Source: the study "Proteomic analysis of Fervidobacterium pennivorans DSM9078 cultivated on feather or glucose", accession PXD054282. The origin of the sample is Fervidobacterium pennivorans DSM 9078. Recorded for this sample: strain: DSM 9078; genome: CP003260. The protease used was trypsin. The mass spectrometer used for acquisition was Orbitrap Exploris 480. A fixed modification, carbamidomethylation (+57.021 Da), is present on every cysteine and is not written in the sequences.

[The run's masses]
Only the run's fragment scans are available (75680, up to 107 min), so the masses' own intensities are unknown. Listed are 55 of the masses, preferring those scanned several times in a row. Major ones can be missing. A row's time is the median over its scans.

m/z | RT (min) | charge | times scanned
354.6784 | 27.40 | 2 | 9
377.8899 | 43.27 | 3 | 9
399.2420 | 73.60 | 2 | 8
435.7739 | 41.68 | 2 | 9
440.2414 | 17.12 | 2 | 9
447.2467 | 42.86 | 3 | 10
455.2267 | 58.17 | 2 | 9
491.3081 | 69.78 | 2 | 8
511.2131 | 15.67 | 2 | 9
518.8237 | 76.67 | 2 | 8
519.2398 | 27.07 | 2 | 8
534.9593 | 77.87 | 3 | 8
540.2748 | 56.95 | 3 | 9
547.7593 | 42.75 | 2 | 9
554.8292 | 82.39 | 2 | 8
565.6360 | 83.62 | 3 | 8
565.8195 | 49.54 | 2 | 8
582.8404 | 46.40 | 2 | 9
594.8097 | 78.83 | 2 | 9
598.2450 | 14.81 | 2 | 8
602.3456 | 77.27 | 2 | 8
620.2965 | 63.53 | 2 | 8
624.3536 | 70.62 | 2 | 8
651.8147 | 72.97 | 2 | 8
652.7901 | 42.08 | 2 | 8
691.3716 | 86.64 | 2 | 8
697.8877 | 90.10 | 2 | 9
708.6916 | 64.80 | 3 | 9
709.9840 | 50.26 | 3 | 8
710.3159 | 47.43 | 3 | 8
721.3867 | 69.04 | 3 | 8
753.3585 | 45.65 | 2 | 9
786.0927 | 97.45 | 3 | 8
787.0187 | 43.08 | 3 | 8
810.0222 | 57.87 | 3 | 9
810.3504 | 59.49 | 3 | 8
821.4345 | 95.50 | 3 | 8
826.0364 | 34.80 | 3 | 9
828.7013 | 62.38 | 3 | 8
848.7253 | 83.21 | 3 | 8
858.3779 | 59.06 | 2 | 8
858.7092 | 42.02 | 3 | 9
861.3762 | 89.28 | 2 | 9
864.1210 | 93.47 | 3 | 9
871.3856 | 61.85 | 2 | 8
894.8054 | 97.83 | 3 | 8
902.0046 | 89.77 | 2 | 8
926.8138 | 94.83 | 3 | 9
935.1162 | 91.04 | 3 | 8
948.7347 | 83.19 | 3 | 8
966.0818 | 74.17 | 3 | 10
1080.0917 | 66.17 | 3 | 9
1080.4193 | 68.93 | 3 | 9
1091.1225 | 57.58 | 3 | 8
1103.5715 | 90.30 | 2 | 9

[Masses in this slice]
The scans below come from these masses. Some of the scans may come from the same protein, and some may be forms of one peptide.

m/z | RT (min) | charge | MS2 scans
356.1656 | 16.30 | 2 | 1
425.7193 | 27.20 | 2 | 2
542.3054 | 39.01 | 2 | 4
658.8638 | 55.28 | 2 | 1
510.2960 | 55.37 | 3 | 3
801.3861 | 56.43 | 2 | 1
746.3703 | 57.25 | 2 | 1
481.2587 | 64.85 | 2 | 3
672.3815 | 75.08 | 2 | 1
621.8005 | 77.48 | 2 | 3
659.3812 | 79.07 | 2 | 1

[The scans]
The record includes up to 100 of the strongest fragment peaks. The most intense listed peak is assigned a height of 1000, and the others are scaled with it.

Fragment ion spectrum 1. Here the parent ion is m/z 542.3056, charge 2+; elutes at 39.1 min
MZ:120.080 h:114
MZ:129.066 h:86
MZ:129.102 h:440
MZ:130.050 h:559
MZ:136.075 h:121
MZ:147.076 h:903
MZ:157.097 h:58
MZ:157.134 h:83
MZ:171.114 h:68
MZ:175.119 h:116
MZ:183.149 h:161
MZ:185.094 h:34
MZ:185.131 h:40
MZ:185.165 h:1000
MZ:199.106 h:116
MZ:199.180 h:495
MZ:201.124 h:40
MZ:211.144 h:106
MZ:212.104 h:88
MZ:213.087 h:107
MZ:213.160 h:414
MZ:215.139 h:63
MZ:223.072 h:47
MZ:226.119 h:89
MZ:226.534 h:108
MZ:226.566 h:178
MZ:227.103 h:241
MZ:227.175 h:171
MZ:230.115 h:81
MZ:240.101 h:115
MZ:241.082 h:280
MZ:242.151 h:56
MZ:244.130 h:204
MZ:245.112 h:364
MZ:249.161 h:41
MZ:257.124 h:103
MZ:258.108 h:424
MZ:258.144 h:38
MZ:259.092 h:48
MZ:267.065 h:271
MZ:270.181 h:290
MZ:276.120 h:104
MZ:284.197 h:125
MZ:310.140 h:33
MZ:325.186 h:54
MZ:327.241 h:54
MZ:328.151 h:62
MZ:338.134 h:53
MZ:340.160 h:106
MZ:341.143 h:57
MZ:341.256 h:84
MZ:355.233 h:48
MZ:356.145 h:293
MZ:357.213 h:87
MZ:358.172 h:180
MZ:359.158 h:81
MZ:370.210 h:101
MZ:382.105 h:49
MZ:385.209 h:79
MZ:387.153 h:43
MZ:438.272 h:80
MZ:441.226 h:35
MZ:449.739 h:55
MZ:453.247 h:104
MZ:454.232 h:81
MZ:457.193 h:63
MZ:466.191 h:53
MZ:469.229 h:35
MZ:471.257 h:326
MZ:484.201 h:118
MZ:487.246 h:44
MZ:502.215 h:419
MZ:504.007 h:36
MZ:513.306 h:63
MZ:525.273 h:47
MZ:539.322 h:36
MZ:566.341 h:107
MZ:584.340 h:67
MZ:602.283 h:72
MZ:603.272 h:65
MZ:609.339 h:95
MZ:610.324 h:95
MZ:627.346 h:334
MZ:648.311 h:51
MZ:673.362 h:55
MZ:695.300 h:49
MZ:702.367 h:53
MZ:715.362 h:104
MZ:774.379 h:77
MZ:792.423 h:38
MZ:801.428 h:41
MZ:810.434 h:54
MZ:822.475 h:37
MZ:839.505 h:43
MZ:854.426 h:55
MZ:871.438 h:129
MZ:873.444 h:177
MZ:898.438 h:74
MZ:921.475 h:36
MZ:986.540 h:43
What each peak is: 130.050 (y1-H2O+); 185.165 (a2+); 213.160 (b2+); 227.103 (y2-H2O+); 245.112 (y2+); 270.181 (b3+); 341.143 (y3-H2O+); 357.213 (IDK internal); 358.172 (DKN internal); 359.158 (y3+); 385.209 (GVID internal); 471.257 (IDKN internal); 487.246 (y4+); 602.283 (y5+); 715.362 (y6+); 822.475 (b8-NH3+); 839.505 (b8+); 854.426 (y8-NH3+); 871.438 (y8+)
Possible identities:
* LVGVIDKNPE (99%)
Source protein: Uncharacterized protein (Ferpe_1990, H9UEU5)

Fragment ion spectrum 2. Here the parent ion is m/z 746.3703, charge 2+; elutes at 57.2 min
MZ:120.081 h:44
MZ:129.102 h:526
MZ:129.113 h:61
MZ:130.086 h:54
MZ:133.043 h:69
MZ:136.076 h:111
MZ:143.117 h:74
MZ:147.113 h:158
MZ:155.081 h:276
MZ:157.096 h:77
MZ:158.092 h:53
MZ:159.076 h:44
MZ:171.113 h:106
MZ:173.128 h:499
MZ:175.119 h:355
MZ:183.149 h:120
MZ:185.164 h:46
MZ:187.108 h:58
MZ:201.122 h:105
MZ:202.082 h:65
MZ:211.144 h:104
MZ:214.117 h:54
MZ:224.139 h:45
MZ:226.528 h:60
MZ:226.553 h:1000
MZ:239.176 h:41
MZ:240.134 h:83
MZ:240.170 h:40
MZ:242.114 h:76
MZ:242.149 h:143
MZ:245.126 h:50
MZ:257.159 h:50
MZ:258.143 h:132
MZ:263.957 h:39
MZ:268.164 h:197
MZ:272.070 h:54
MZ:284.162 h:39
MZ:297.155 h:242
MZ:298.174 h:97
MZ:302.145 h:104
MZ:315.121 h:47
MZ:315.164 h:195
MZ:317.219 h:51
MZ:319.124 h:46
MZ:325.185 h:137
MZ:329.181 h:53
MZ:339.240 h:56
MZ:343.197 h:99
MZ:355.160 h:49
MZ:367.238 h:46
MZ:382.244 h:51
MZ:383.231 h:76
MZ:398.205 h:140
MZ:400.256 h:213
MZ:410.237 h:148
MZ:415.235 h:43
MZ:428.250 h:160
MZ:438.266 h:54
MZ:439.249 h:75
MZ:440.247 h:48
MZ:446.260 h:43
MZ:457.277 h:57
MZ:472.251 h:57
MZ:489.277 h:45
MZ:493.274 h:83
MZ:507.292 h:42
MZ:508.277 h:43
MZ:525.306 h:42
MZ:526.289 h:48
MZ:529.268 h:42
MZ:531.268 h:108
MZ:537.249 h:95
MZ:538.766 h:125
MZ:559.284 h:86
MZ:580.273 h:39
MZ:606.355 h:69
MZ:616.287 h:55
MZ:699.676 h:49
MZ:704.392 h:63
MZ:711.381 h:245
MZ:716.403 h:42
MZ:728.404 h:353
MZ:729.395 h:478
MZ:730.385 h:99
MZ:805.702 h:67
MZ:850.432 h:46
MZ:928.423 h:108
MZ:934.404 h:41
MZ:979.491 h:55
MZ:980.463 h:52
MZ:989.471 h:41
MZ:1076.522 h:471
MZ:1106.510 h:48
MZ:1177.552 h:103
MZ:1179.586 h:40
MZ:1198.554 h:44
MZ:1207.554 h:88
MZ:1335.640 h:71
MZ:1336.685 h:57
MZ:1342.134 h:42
What each peak is: 120.081 (immonium F); 129.102 (a2+); 130.086 (y1-NH3+); 147.113 (y1+); 157.096 (b2+); 214.117 (b3+); 240.134 (VGT-H2O internal); 258.143 (VGT internal); 297.155 (b4-H2O+); 315.164 (b4+); 317.219 (y3+); 355.160 (PEQ internal); 398.205 (b5-H2O+); 428.250 (y4-H2O+); 446.260 (y4+); 538.766 (y9++); 850.432 (y7+); 979.491 (y8+); 1076.522 (y9+); 1177.552 (y10+); 1335.640 (y12+)
Possible identities:
* GVGTTPEQFEEGLK (99%)
Source protein: Uncharacterized protein (Ferpe_1990, H9UEU5)

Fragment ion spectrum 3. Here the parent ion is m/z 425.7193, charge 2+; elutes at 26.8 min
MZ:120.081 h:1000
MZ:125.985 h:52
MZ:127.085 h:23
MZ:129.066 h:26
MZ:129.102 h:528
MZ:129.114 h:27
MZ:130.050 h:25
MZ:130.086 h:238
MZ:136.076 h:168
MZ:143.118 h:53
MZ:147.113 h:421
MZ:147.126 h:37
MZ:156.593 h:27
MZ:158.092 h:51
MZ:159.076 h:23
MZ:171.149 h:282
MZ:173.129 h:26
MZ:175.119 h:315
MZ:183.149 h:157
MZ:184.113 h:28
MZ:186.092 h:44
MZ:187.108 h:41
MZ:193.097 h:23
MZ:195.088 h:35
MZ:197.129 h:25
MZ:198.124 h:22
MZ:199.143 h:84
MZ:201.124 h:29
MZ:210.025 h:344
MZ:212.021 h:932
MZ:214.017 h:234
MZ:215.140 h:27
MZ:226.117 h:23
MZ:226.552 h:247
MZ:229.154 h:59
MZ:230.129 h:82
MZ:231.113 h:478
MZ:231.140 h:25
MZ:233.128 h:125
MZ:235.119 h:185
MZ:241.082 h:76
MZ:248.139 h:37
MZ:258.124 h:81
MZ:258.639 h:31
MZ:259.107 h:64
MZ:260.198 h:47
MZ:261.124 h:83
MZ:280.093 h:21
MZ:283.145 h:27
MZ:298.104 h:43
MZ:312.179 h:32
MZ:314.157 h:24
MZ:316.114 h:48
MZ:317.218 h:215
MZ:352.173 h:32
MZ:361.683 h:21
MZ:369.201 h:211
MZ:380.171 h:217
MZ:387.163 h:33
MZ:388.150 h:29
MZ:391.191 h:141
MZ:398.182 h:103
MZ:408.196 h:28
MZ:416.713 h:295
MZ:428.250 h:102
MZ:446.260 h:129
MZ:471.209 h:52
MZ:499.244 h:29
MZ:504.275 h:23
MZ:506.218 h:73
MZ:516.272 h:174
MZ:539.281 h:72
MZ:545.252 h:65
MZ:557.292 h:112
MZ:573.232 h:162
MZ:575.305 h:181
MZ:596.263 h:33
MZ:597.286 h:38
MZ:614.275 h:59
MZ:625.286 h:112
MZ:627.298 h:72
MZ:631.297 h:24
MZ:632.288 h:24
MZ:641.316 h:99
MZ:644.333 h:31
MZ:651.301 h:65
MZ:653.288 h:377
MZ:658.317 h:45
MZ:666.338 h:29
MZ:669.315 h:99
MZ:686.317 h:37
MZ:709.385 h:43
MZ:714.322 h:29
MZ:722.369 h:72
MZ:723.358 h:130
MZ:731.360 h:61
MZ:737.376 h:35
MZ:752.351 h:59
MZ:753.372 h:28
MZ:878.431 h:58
Compared with scan 2, this peptide measures about 641.30 Da lighter. The peaks in common include scan 2's y1+, y3+ and y4+.
What each peak is: 120.081 (immonium F); 129.102 (y1-H2O+); 130.086 (y1-NH3+); 147.113 (y1+); 248.139 (a2+); 258.124 (b2-H2O+); 259.107 (b2-NH3+); 260.198 (y2+); 298.104 (EEG-H2O internal); 316.114 (EEG internal); 317.218 (y3+); 361.683 (y6++); 387.163 (b3-H2O+); 388.150 (b3-NH3+); 416.713 (prec-H2O++); 428.250 (y4-H2O+); 446.260 (y4+); 557.292 (y5-H2O+); 573.232 (b5-H2O+); 575.305 (y5+); 686.317 (b6-H2O+); 722.369 (y6+)
Possible identities:
* QFEEGLK (99%)
Source protein: Uncharacterized protein (Ferpe_1990, H9UEU5)

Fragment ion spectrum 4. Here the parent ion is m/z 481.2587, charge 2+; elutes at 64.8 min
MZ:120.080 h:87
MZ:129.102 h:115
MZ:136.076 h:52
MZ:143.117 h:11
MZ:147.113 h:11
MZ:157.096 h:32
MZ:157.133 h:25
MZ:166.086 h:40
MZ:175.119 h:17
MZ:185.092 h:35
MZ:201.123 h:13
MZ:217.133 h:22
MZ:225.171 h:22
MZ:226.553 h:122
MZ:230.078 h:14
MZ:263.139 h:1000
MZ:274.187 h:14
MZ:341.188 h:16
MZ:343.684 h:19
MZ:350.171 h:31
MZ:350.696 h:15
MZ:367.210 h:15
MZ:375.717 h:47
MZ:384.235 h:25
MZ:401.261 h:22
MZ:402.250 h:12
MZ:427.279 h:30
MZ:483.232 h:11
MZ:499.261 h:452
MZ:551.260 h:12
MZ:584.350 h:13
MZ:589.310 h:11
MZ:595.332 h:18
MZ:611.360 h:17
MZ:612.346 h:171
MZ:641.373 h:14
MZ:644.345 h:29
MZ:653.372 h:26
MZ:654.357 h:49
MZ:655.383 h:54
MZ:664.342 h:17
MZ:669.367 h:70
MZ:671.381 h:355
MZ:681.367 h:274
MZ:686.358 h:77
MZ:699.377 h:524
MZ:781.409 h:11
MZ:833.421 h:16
What each peak is: 120.080 (immonium F); 157.096 (SP-CO internal); 166.086 (y1+); 185.092 (SP internal); 201.123 (LS internal); 230.078 (ND internal); 263.139 (y2+); 341.188 (b6-H2O++); 350.171 (y3+); 367.210 (b3-NH3+); 384.235 (b3+); 499.261 (b4+); 584.350 (a5+); 612.346 (b5+); 671.381 (a6+); 681.367 (b6-H2O+); 699.377 (b6+)
Possible identities:
* RINDLSPF (98%)
Source protein: Uncharacterized protein (Ferpe_1990, H9UEU5)

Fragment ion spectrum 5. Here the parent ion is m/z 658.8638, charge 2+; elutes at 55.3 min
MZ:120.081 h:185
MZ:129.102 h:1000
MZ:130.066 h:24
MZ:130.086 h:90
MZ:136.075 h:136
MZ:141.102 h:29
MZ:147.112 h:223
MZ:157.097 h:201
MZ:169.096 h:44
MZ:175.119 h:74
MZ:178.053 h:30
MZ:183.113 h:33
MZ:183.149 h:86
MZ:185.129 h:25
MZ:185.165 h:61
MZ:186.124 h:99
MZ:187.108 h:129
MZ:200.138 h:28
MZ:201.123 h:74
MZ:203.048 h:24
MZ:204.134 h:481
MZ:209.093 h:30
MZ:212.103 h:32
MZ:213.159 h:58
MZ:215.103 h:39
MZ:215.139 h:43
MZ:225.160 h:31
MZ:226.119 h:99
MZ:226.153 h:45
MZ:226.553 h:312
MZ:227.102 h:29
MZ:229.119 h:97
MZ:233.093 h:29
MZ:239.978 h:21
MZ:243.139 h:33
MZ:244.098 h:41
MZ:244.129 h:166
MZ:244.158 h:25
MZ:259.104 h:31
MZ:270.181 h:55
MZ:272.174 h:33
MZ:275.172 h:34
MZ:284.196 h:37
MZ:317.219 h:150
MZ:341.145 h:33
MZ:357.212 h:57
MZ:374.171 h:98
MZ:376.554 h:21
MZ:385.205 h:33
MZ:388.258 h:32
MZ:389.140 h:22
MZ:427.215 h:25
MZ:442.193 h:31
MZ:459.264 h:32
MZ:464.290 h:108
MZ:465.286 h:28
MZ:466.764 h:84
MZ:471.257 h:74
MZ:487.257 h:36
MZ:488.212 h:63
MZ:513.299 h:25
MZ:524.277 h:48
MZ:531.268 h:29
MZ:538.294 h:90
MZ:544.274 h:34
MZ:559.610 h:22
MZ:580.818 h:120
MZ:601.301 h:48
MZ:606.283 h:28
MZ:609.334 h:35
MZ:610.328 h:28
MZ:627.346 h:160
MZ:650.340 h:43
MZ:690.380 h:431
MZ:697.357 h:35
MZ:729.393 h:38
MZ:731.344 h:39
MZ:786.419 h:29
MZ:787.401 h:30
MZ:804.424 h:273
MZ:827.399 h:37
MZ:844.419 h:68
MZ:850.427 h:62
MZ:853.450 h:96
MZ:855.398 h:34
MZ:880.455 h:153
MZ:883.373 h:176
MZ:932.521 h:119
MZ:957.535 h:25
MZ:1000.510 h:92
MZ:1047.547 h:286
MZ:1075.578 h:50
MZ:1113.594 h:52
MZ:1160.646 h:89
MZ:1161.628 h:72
What each peak is: 120.081 (immonium F); 129.102 (a2+); 130.086 (y1-NH3+); 147.112 (y1+); 157.097 (b2+); 185.165 (VI-CO internal); 186.124 (y2-H2O+); 187.108 (y2-NH3+); 201.123 (ID-CO internal); 204.134 (y2+); 209.093 (PE-H2O internal); 212.103 (NP internal); 213.159 (VI internal); 227.102 (PE internal); 229.119 (ID internal); 244.129 (DK internal); 270.181 (b3+); 317.219 (y3+); 341.145 (NPE internal); 357.212 (a4+); 374.171 (PEF internal); 385.205 (b4+); 464.290 (y4+); 466.764 (y8++); 471.257 (IDKN internal); 487.257 (PEFI internal); 488.212 (NPEF internal); 513.299 (b5+); 524.277 (y9++); 544.274 (PEFIG internal); 580.818 (y10++); 609.334 (b6-H2O+); 627.346 (b6+); 690.380 (y6+); 786.419 (y7-H2O+); 787.401 (y7-NH3+); 804.424 (y7+); 932.521 (y8+); 1000.510 (b9+); 1047.547 (y9+); 1113.594 (b10+)
Possible identities:
* GVIDKNPEFIGK (99%)
Source protein: Uncharacterized protein (Ferpe_1990, H9UEU5)

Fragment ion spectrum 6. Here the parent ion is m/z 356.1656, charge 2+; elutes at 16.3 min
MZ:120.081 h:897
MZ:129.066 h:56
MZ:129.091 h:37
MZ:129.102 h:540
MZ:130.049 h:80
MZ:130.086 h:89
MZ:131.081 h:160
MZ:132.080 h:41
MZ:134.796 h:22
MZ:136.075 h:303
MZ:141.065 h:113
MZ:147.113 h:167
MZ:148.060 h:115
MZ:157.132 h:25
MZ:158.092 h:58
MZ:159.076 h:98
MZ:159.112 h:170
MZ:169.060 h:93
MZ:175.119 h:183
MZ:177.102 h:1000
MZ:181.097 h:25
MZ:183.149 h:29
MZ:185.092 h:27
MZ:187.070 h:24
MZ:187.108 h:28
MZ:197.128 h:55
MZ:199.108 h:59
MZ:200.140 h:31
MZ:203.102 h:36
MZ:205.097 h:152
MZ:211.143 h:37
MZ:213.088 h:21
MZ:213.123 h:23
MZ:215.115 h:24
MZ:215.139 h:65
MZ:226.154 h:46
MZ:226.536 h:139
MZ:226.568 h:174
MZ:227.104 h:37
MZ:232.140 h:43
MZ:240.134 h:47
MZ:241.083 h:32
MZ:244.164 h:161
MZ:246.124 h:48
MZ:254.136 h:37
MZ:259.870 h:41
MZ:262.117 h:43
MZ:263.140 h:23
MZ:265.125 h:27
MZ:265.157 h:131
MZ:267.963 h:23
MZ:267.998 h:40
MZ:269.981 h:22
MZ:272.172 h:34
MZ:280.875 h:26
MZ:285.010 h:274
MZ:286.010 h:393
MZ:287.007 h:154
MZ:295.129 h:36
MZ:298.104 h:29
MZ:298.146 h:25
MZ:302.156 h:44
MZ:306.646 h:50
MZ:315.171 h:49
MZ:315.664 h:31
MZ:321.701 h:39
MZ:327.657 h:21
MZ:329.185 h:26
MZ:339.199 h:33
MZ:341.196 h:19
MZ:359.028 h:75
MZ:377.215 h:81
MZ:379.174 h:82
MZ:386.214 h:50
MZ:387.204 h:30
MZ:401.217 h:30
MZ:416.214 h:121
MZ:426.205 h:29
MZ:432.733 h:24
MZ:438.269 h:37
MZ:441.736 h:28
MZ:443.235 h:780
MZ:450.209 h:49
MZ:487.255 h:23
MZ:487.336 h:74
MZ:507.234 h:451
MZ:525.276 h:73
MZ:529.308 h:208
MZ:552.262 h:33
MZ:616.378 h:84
What each peak is: 120.081 (immonium F); 158.092 (y1-NH3+); 175.119 (y1+); 177.102 (a2+); 205.097 (b2+); 215.115 (y2-NH3+); 232.140 (y2+); 262.117 (b3+); 327.657 (y6++); 379.174 (y3+); 386.214 (y4-CH4SO+); 443.235 (y5-CH4SO+); 450.209 (y4+); 507.234 (y5+)
Possible identities:
* GFGAM[Oxidation]GR (90%)
Source protein: Uncharacterized protein (Ferpe_1990, H9UEU5)

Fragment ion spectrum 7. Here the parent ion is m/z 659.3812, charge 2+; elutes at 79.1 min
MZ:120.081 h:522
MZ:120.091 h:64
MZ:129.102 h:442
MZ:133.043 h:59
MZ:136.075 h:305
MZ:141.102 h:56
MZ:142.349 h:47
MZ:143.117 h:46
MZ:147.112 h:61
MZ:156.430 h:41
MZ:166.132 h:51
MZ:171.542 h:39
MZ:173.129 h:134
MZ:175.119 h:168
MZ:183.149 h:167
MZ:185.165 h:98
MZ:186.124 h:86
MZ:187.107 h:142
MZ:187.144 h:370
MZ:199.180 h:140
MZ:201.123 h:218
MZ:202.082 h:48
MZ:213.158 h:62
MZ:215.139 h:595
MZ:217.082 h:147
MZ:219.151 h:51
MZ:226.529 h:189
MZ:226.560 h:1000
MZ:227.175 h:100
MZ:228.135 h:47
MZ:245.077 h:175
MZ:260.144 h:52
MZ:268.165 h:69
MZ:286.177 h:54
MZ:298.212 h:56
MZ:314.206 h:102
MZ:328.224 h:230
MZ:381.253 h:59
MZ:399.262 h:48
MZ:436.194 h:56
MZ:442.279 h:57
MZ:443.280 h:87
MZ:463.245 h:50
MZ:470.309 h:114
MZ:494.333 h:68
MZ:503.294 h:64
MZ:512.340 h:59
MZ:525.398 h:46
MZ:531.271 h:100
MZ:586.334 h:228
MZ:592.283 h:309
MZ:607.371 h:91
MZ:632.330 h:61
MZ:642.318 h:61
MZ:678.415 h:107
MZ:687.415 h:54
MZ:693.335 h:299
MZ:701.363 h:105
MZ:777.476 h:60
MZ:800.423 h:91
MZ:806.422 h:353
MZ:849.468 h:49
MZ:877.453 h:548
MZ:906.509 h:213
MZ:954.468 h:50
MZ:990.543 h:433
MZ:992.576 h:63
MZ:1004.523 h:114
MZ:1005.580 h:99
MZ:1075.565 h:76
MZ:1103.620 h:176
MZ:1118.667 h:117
What each peak is: 133.043 (immonium C(cam)); 175.119 (y1+); 187.144 (a2+); 215.139 (b2+); 268.165 (ALT-H2O internal); 286.177 (ALT internal); 298.212 (IIA internal); 328.224 (b3+); 399.262 (IALT internal); 436.194 (y3+); 494.333 (b5-H2O+); 512.340 (b5+); 592.283 (y5+); 693.335 (y6+); 806.422 (y7+); 877.453 (y8+); 990.543 (y9+); 1103.620 (y10+)
Possible identities:
* TLIIALTGVCTR (99%)
Source protein: Uncharacterized protein (Ferpe_1990, H9UEU5)

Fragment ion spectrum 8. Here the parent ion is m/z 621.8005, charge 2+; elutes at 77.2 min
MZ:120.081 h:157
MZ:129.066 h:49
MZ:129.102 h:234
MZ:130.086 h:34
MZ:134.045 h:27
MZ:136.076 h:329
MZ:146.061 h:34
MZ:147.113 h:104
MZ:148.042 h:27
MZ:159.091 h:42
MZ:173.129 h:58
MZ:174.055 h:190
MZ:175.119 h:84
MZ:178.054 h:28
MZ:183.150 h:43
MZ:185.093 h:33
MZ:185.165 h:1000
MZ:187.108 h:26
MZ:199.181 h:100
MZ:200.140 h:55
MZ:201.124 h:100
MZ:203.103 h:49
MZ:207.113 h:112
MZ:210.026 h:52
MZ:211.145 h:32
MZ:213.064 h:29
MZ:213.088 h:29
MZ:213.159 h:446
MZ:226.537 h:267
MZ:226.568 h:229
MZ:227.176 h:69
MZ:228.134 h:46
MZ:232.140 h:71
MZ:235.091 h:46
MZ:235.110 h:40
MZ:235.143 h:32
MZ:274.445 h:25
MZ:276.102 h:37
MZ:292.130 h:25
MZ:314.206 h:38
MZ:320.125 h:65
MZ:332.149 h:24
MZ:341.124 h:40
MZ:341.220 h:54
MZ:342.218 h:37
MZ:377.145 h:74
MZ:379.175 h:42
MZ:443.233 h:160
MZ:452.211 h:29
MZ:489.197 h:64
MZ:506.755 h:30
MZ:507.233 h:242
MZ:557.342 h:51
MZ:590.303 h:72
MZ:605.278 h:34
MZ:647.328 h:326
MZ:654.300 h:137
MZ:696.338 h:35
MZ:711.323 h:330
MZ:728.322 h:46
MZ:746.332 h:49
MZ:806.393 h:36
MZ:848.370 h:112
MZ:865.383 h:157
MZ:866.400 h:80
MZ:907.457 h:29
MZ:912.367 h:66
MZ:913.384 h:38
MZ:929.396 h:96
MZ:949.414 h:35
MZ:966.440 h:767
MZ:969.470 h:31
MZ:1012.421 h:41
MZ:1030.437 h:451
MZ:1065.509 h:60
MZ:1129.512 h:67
Compared with scan 6, this peptide measures about 531.27 Da heavier. Shared peaks include scan 6's y1+, y2+, y3+ and y5+.
What each peak is: 120.081 (immonium F); 159.091 (immonium W); 175.119 (y1+); 185.165 (a2+); 213.159 (b2+); 232.140 (y2+); 276.102 (GAM[Oxidation] internal); 314.206 (b3+); 377.145 (TW[Dioxidation]G internal); 379.175 (y3+); 443.233 (y5-CH4SO+); 507.233 (y5+); 590.303 (y6-CH4SO+); 647.328 (y7-CH4SO+); 654.300 (y6+); 711.323 (y7+); 912.367 (y8-NH3+); 929.396 (y8+); 966.440 (y9-CH4SO+); 1012.421 (y9-H2O+); 1030.437 (y9+); 1065.509 (y10-CH4SO+); 1129.512 (y10+)
Possible identities:
* IVTW[Dioxidation]GFGAM[Oxidation]GR (90%)
Source protein: Uncharacterized protein (Ferpe_1990, H9UEU5)

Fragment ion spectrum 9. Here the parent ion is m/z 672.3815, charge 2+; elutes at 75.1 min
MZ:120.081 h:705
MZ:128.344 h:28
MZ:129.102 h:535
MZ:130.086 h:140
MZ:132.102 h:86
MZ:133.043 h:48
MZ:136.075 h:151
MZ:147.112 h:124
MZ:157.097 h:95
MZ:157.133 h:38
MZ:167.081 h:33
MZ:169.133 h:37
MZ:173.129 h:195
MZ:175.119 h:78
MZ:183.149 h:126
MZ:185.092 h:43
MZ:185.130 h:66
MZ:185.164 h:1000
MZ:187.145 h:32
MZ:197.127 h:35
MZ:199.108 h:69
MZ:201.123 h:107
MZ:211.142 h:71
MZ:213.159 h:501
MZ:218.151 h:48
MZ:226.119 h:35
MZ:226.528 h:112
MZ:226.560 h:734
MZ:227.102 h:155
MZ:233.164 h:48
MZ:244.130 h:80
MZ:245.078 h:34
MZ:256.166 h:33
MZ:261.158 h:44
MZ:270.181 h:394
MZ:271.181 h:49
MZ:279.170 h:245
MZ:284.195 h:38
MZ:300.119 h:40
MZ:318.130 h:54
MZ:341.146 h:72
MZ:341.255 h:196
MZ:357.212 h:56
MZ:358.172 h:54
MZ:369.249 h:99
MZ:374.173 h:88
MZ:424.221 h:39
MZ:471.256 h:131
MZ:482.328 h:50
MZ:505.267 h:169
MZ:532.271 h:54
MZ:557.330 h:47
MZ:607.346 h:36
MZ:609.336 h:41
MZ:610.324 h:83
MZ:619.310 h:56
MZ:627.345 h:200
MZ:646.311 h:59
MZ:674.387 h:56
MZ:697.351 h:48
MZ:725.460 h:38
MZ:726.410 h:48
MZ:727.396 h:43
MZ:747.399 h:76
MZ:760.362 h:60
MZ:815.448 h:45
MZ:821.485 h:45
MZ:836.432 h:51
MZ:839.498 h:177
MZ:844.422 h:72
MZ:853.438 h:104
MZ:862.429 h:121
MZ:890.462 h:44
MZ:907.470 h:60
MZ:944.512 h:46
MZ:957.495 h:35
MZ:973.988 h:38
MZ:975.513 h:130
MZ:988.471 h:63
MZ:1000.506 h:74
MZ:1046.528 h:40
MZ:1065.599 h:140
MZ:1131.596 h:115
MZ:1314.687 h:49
Against scan 1, the neutral mass is about 260.15 Da heavier. The peaks in common include that scan's b2+, b3+ and b8+. Moved by the same mass: scan 1's y2+ to 505.267 (y4+ here), y3+ to 619.310 (y5+ here), y4+ to 747.399 (y6+ here), y5+ to 862.429 (y7+ here), y6+ to 975.513 (y8+ here).
What each peak is: 120.081 (immonium F); 129.102 (VG-CO internal); 132.102 (y1+); 157.097 (VG internal); 185.164 (a2+); 199.108 (PE-CO internal); 213.159 (b2+); 227.102 (PE internal); 244.130 (DK internal); 256.166 (VGV internal); 261.158 (y2-H2O+); 270.181 (b3+); 279.170 (y2+); 341.146 (NPE internal); 341.255 (a4+); 357.212 (IDK internal); 358.172 (DKN internal); 369.249 (b4+); 374.173 (PEF internal); 471.256 (IDKN internal); 505.267 (y4+); 619.310 (y5+); 725.460 (b7+); 747.399 (y6+); 821.485 (b8-H2O+); 839.498 (b8+); 844.422 (y7-H2O+); 862.429 (y7+); 957.495 (y8-H2O+); 975.513 (y8+); 1065.599 (b10+); 1131.596 (y10+)
Possible identities:
* LVGVIDKNPEFI (99%)
Source protein: Uncharacterized protein (Ferpe_1990, H9UEU5)

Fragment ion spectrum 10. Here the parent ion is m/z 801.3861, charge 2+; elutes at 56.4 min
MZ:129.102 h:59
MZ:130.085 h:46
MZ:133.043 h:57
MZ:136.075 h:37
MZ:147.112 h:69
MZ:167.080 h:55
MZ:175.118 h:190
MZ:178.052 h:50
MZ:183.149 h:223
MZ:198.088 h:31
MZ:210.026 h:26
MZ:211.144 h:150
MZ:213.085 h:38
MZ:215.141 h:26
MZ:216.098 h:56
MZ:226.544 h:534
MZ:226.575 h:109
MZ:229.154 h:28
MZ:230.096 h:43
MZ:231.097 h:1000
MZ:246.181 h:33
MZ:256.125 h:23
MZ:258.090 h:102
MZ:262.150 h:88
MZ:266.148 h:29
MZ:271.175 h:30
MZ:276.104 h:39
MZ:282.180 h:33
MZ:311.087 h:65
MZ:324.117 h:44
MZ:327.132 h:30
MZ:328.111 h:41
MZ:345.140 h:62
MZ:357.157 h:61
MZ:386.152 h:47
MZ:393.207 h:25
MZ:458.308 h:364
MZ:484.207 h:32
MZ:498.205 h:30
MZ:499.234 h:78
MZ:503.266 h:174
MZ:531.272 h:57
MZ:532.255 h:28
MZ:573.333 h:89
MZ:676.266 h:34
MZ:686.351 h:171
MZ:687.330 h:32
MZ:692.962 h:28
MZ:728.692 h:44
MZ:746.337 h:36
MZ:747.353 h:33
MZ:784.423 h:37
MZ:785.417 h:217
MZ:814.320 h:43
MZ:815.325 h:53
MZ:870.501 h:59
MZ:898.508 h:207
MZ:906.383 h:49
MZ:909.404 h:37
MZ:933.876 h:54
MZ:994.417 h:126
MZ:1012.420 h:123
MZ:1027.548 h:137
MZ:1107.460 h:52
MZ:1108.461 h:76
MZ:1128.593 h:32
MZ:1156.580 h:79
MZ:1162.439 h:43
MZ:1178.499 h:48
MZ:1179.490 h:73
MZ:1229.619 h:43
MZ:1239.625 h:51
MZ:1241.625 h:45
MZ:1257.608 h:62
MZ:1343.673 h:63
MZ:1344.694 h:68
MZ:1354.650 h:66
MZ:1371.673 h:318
What each peak is: 213.085 (y2-H2O+); 231.097 (y2+); 327.132 (y3-H2O+); 328.111 (y3-NH3+); 345.140 (y3+); 393.207 (b7++); 686.351 (b6+); 785.417 (b7+); 870.501 (a8+); 898.508 (b8+); 1027.548 (b9+); 1128.593 (a10+); 1156.580 (b10+); 1239.625 (b11-H2O+); 1257.608 (b11+); 1343.673 (a12+); 1354.650 (b12-NH3+); 1371.673 (b12+)
Possible identities:
* VRDSIDVIEETNPD (99%)
Source protein: Uncharacterized protein (Ferpe_1990, H9UEU5)

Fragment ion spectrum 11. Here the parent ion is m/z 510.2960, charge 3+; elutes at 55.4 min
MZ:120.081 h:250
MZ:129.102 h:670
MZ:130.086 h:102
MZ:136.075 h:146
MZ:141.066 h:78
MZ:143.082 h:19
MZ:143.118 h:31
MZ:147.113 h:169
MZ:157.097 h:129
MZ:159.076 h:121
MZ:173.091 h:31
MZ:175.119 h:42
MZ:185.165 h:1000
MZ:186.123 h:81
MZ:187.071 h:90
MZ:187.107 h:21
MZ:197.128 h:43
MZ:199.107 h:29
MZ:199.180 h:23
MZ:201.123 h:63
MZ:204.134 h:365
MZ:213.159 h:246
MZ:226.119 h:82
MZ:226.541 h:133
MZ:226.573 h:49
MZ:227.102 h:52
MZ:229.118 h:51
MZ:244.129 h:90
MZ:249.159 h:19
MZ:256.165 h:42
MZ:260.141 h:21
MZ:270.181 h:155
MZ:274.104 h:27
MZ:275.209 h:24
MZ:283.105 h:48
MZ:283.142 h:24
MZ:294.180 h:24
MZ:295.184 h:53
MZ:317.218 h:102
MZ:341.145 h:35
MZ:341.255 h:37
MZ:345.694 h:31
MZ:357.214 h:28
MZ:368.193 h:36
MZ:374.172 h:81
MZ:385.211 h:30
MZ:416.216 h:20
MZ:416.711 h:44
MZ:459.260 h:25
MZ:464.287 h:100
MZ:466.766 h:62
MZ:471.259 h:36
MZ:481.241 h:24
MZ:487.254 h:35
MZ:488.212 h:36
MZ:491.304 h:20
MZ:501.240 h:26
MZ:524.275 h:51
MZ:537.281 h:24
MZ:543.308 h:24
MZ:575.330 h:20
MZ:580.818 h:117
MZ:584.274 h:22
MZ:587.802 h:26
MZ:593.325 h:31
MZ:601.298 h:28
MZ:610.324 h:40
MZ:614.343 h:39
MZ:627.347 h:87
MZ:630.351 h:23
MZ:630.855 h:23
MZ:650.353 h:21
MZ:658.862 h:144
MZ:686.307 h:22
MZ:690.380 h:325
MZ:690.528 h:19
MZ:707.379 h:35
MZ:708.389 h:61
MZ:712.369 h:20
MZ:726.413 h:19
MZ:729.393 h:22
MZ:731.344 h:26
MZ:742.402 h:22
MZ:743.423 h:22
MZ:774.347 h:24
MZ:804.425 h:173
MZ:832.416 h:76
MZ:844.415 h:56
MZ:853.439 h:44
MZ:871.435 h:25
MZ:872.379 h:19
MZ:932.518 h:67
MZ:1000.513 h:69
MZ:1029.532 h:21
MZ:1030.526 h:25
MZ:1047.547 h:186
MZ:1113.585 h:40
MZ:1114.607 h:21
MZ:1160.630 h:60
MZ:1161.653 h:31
Relative to scan 9, the neutral mass is about 185.12 Da heavier. Shared peaks include that scan's b2+ and b3+. Moved by the same mass: scan 9's y1+ to 317.218 (y3+ here), y2+ to 464.287 (y4+ here), y4+ to 690.380 (y6+ here), y5+ to 804.425 (y7+ here), y6+ to 932.518 (y8+ here).
What each peak is: 120.081 (immonium F); 129.102 (y1-H2O+); 130.086 (y1-NH3+); 147.113 (y1+); 157.097 (VG internal); 185.165 (a2+); 186.123 (y2-H2O+); 187.107 (y2-NH3+); 199.107 (PE-CO internal); 201.123 (ID-CO internal); 204.134 (y2+); 213.159 (b2+); 227.102 (PE internal); 229.118 (ID internal); 244.129 (DK internal); 256.165 (VGV internal); 270.181 (b3+); 317.218 (y3+); 341.145 (NPE internal); 345.694 (y6++); 357.214 (IDK internal); 374.172 (PEF internal); 464.287 (y4+); 466.766 (y8++); 471.259 (IDKN internal); 487.254 (PEFI internal); 488.212 (NPEF internal); 524.275 (y9++); 580.818 (y10++); 593.325 (y5+); 630.351 (y11++); 630.855 (y11++ isotope); 650.353 (y12-NH3++); 658.862 (y12++); 690.380 (y6+); 804.425 (y7+); 932.518 (y8+); 1029.532 (y9-H2O+); 1030.526 (y9-NH3+); 1047.547 (y9+); 1160.630 (y10+)
Possible identities:
* LVGVIDKNPEFIGK (99%)
Source protein: Uncharacterized protein (Ferpe_1990, H9UEU5)

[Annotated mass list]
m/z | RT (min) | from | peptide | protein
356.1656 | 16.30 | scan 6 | GFGAM[Oxidation]GR | Uncharacterized protein (H9UEU5)
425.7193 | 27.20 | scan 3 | QFEEGLK | Uncharacterized protein (H9UEU5)
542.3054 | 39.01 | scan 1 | LVGVIDKNPE | Uncharacterized protein (H9UEU5)
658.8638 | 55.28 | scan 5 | GVIDKNPEFIGK | Uncharacterized protein (H9UEU5)
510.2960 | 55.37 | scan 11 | LVGVIDKNPEFIGK | Uncharacterized protein (H9UEU5)
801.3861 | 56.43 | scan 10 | VRDSIDVIEETNPD | Uncharacterized protein (H9UEU5)
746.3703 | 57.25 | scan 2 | GVGTTPEQFEEGLK | Uncharacterized protein (H9UEU5)
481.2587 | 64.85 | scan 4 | RINDLSPF | Uncharacterized protein (H9UEU5)
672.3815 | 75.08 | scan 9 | LVGVIDKNPEFI | Uncharacterized protein (H9UEU5)
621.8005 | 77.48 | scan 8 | IVTW[Dioxidation]GFGAM[Oxidation]GR | Uncharacterized protein (H9UEU5)
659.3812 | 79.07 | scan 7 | TLIIALTGVCTR | Uncharacterized protein (H9UEU5)

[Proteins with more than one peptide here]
- Scans 1, 2, 3, 4, 5, 6, 7, 8, 9, 10 and 11: 11 peptides of Uncharacterized protein (Ferpe_1990, H9UEU5). These scans cover residues 3-13, 27-40, 55-68, 140-151, 159-166 and 175-188 of its 336 residues.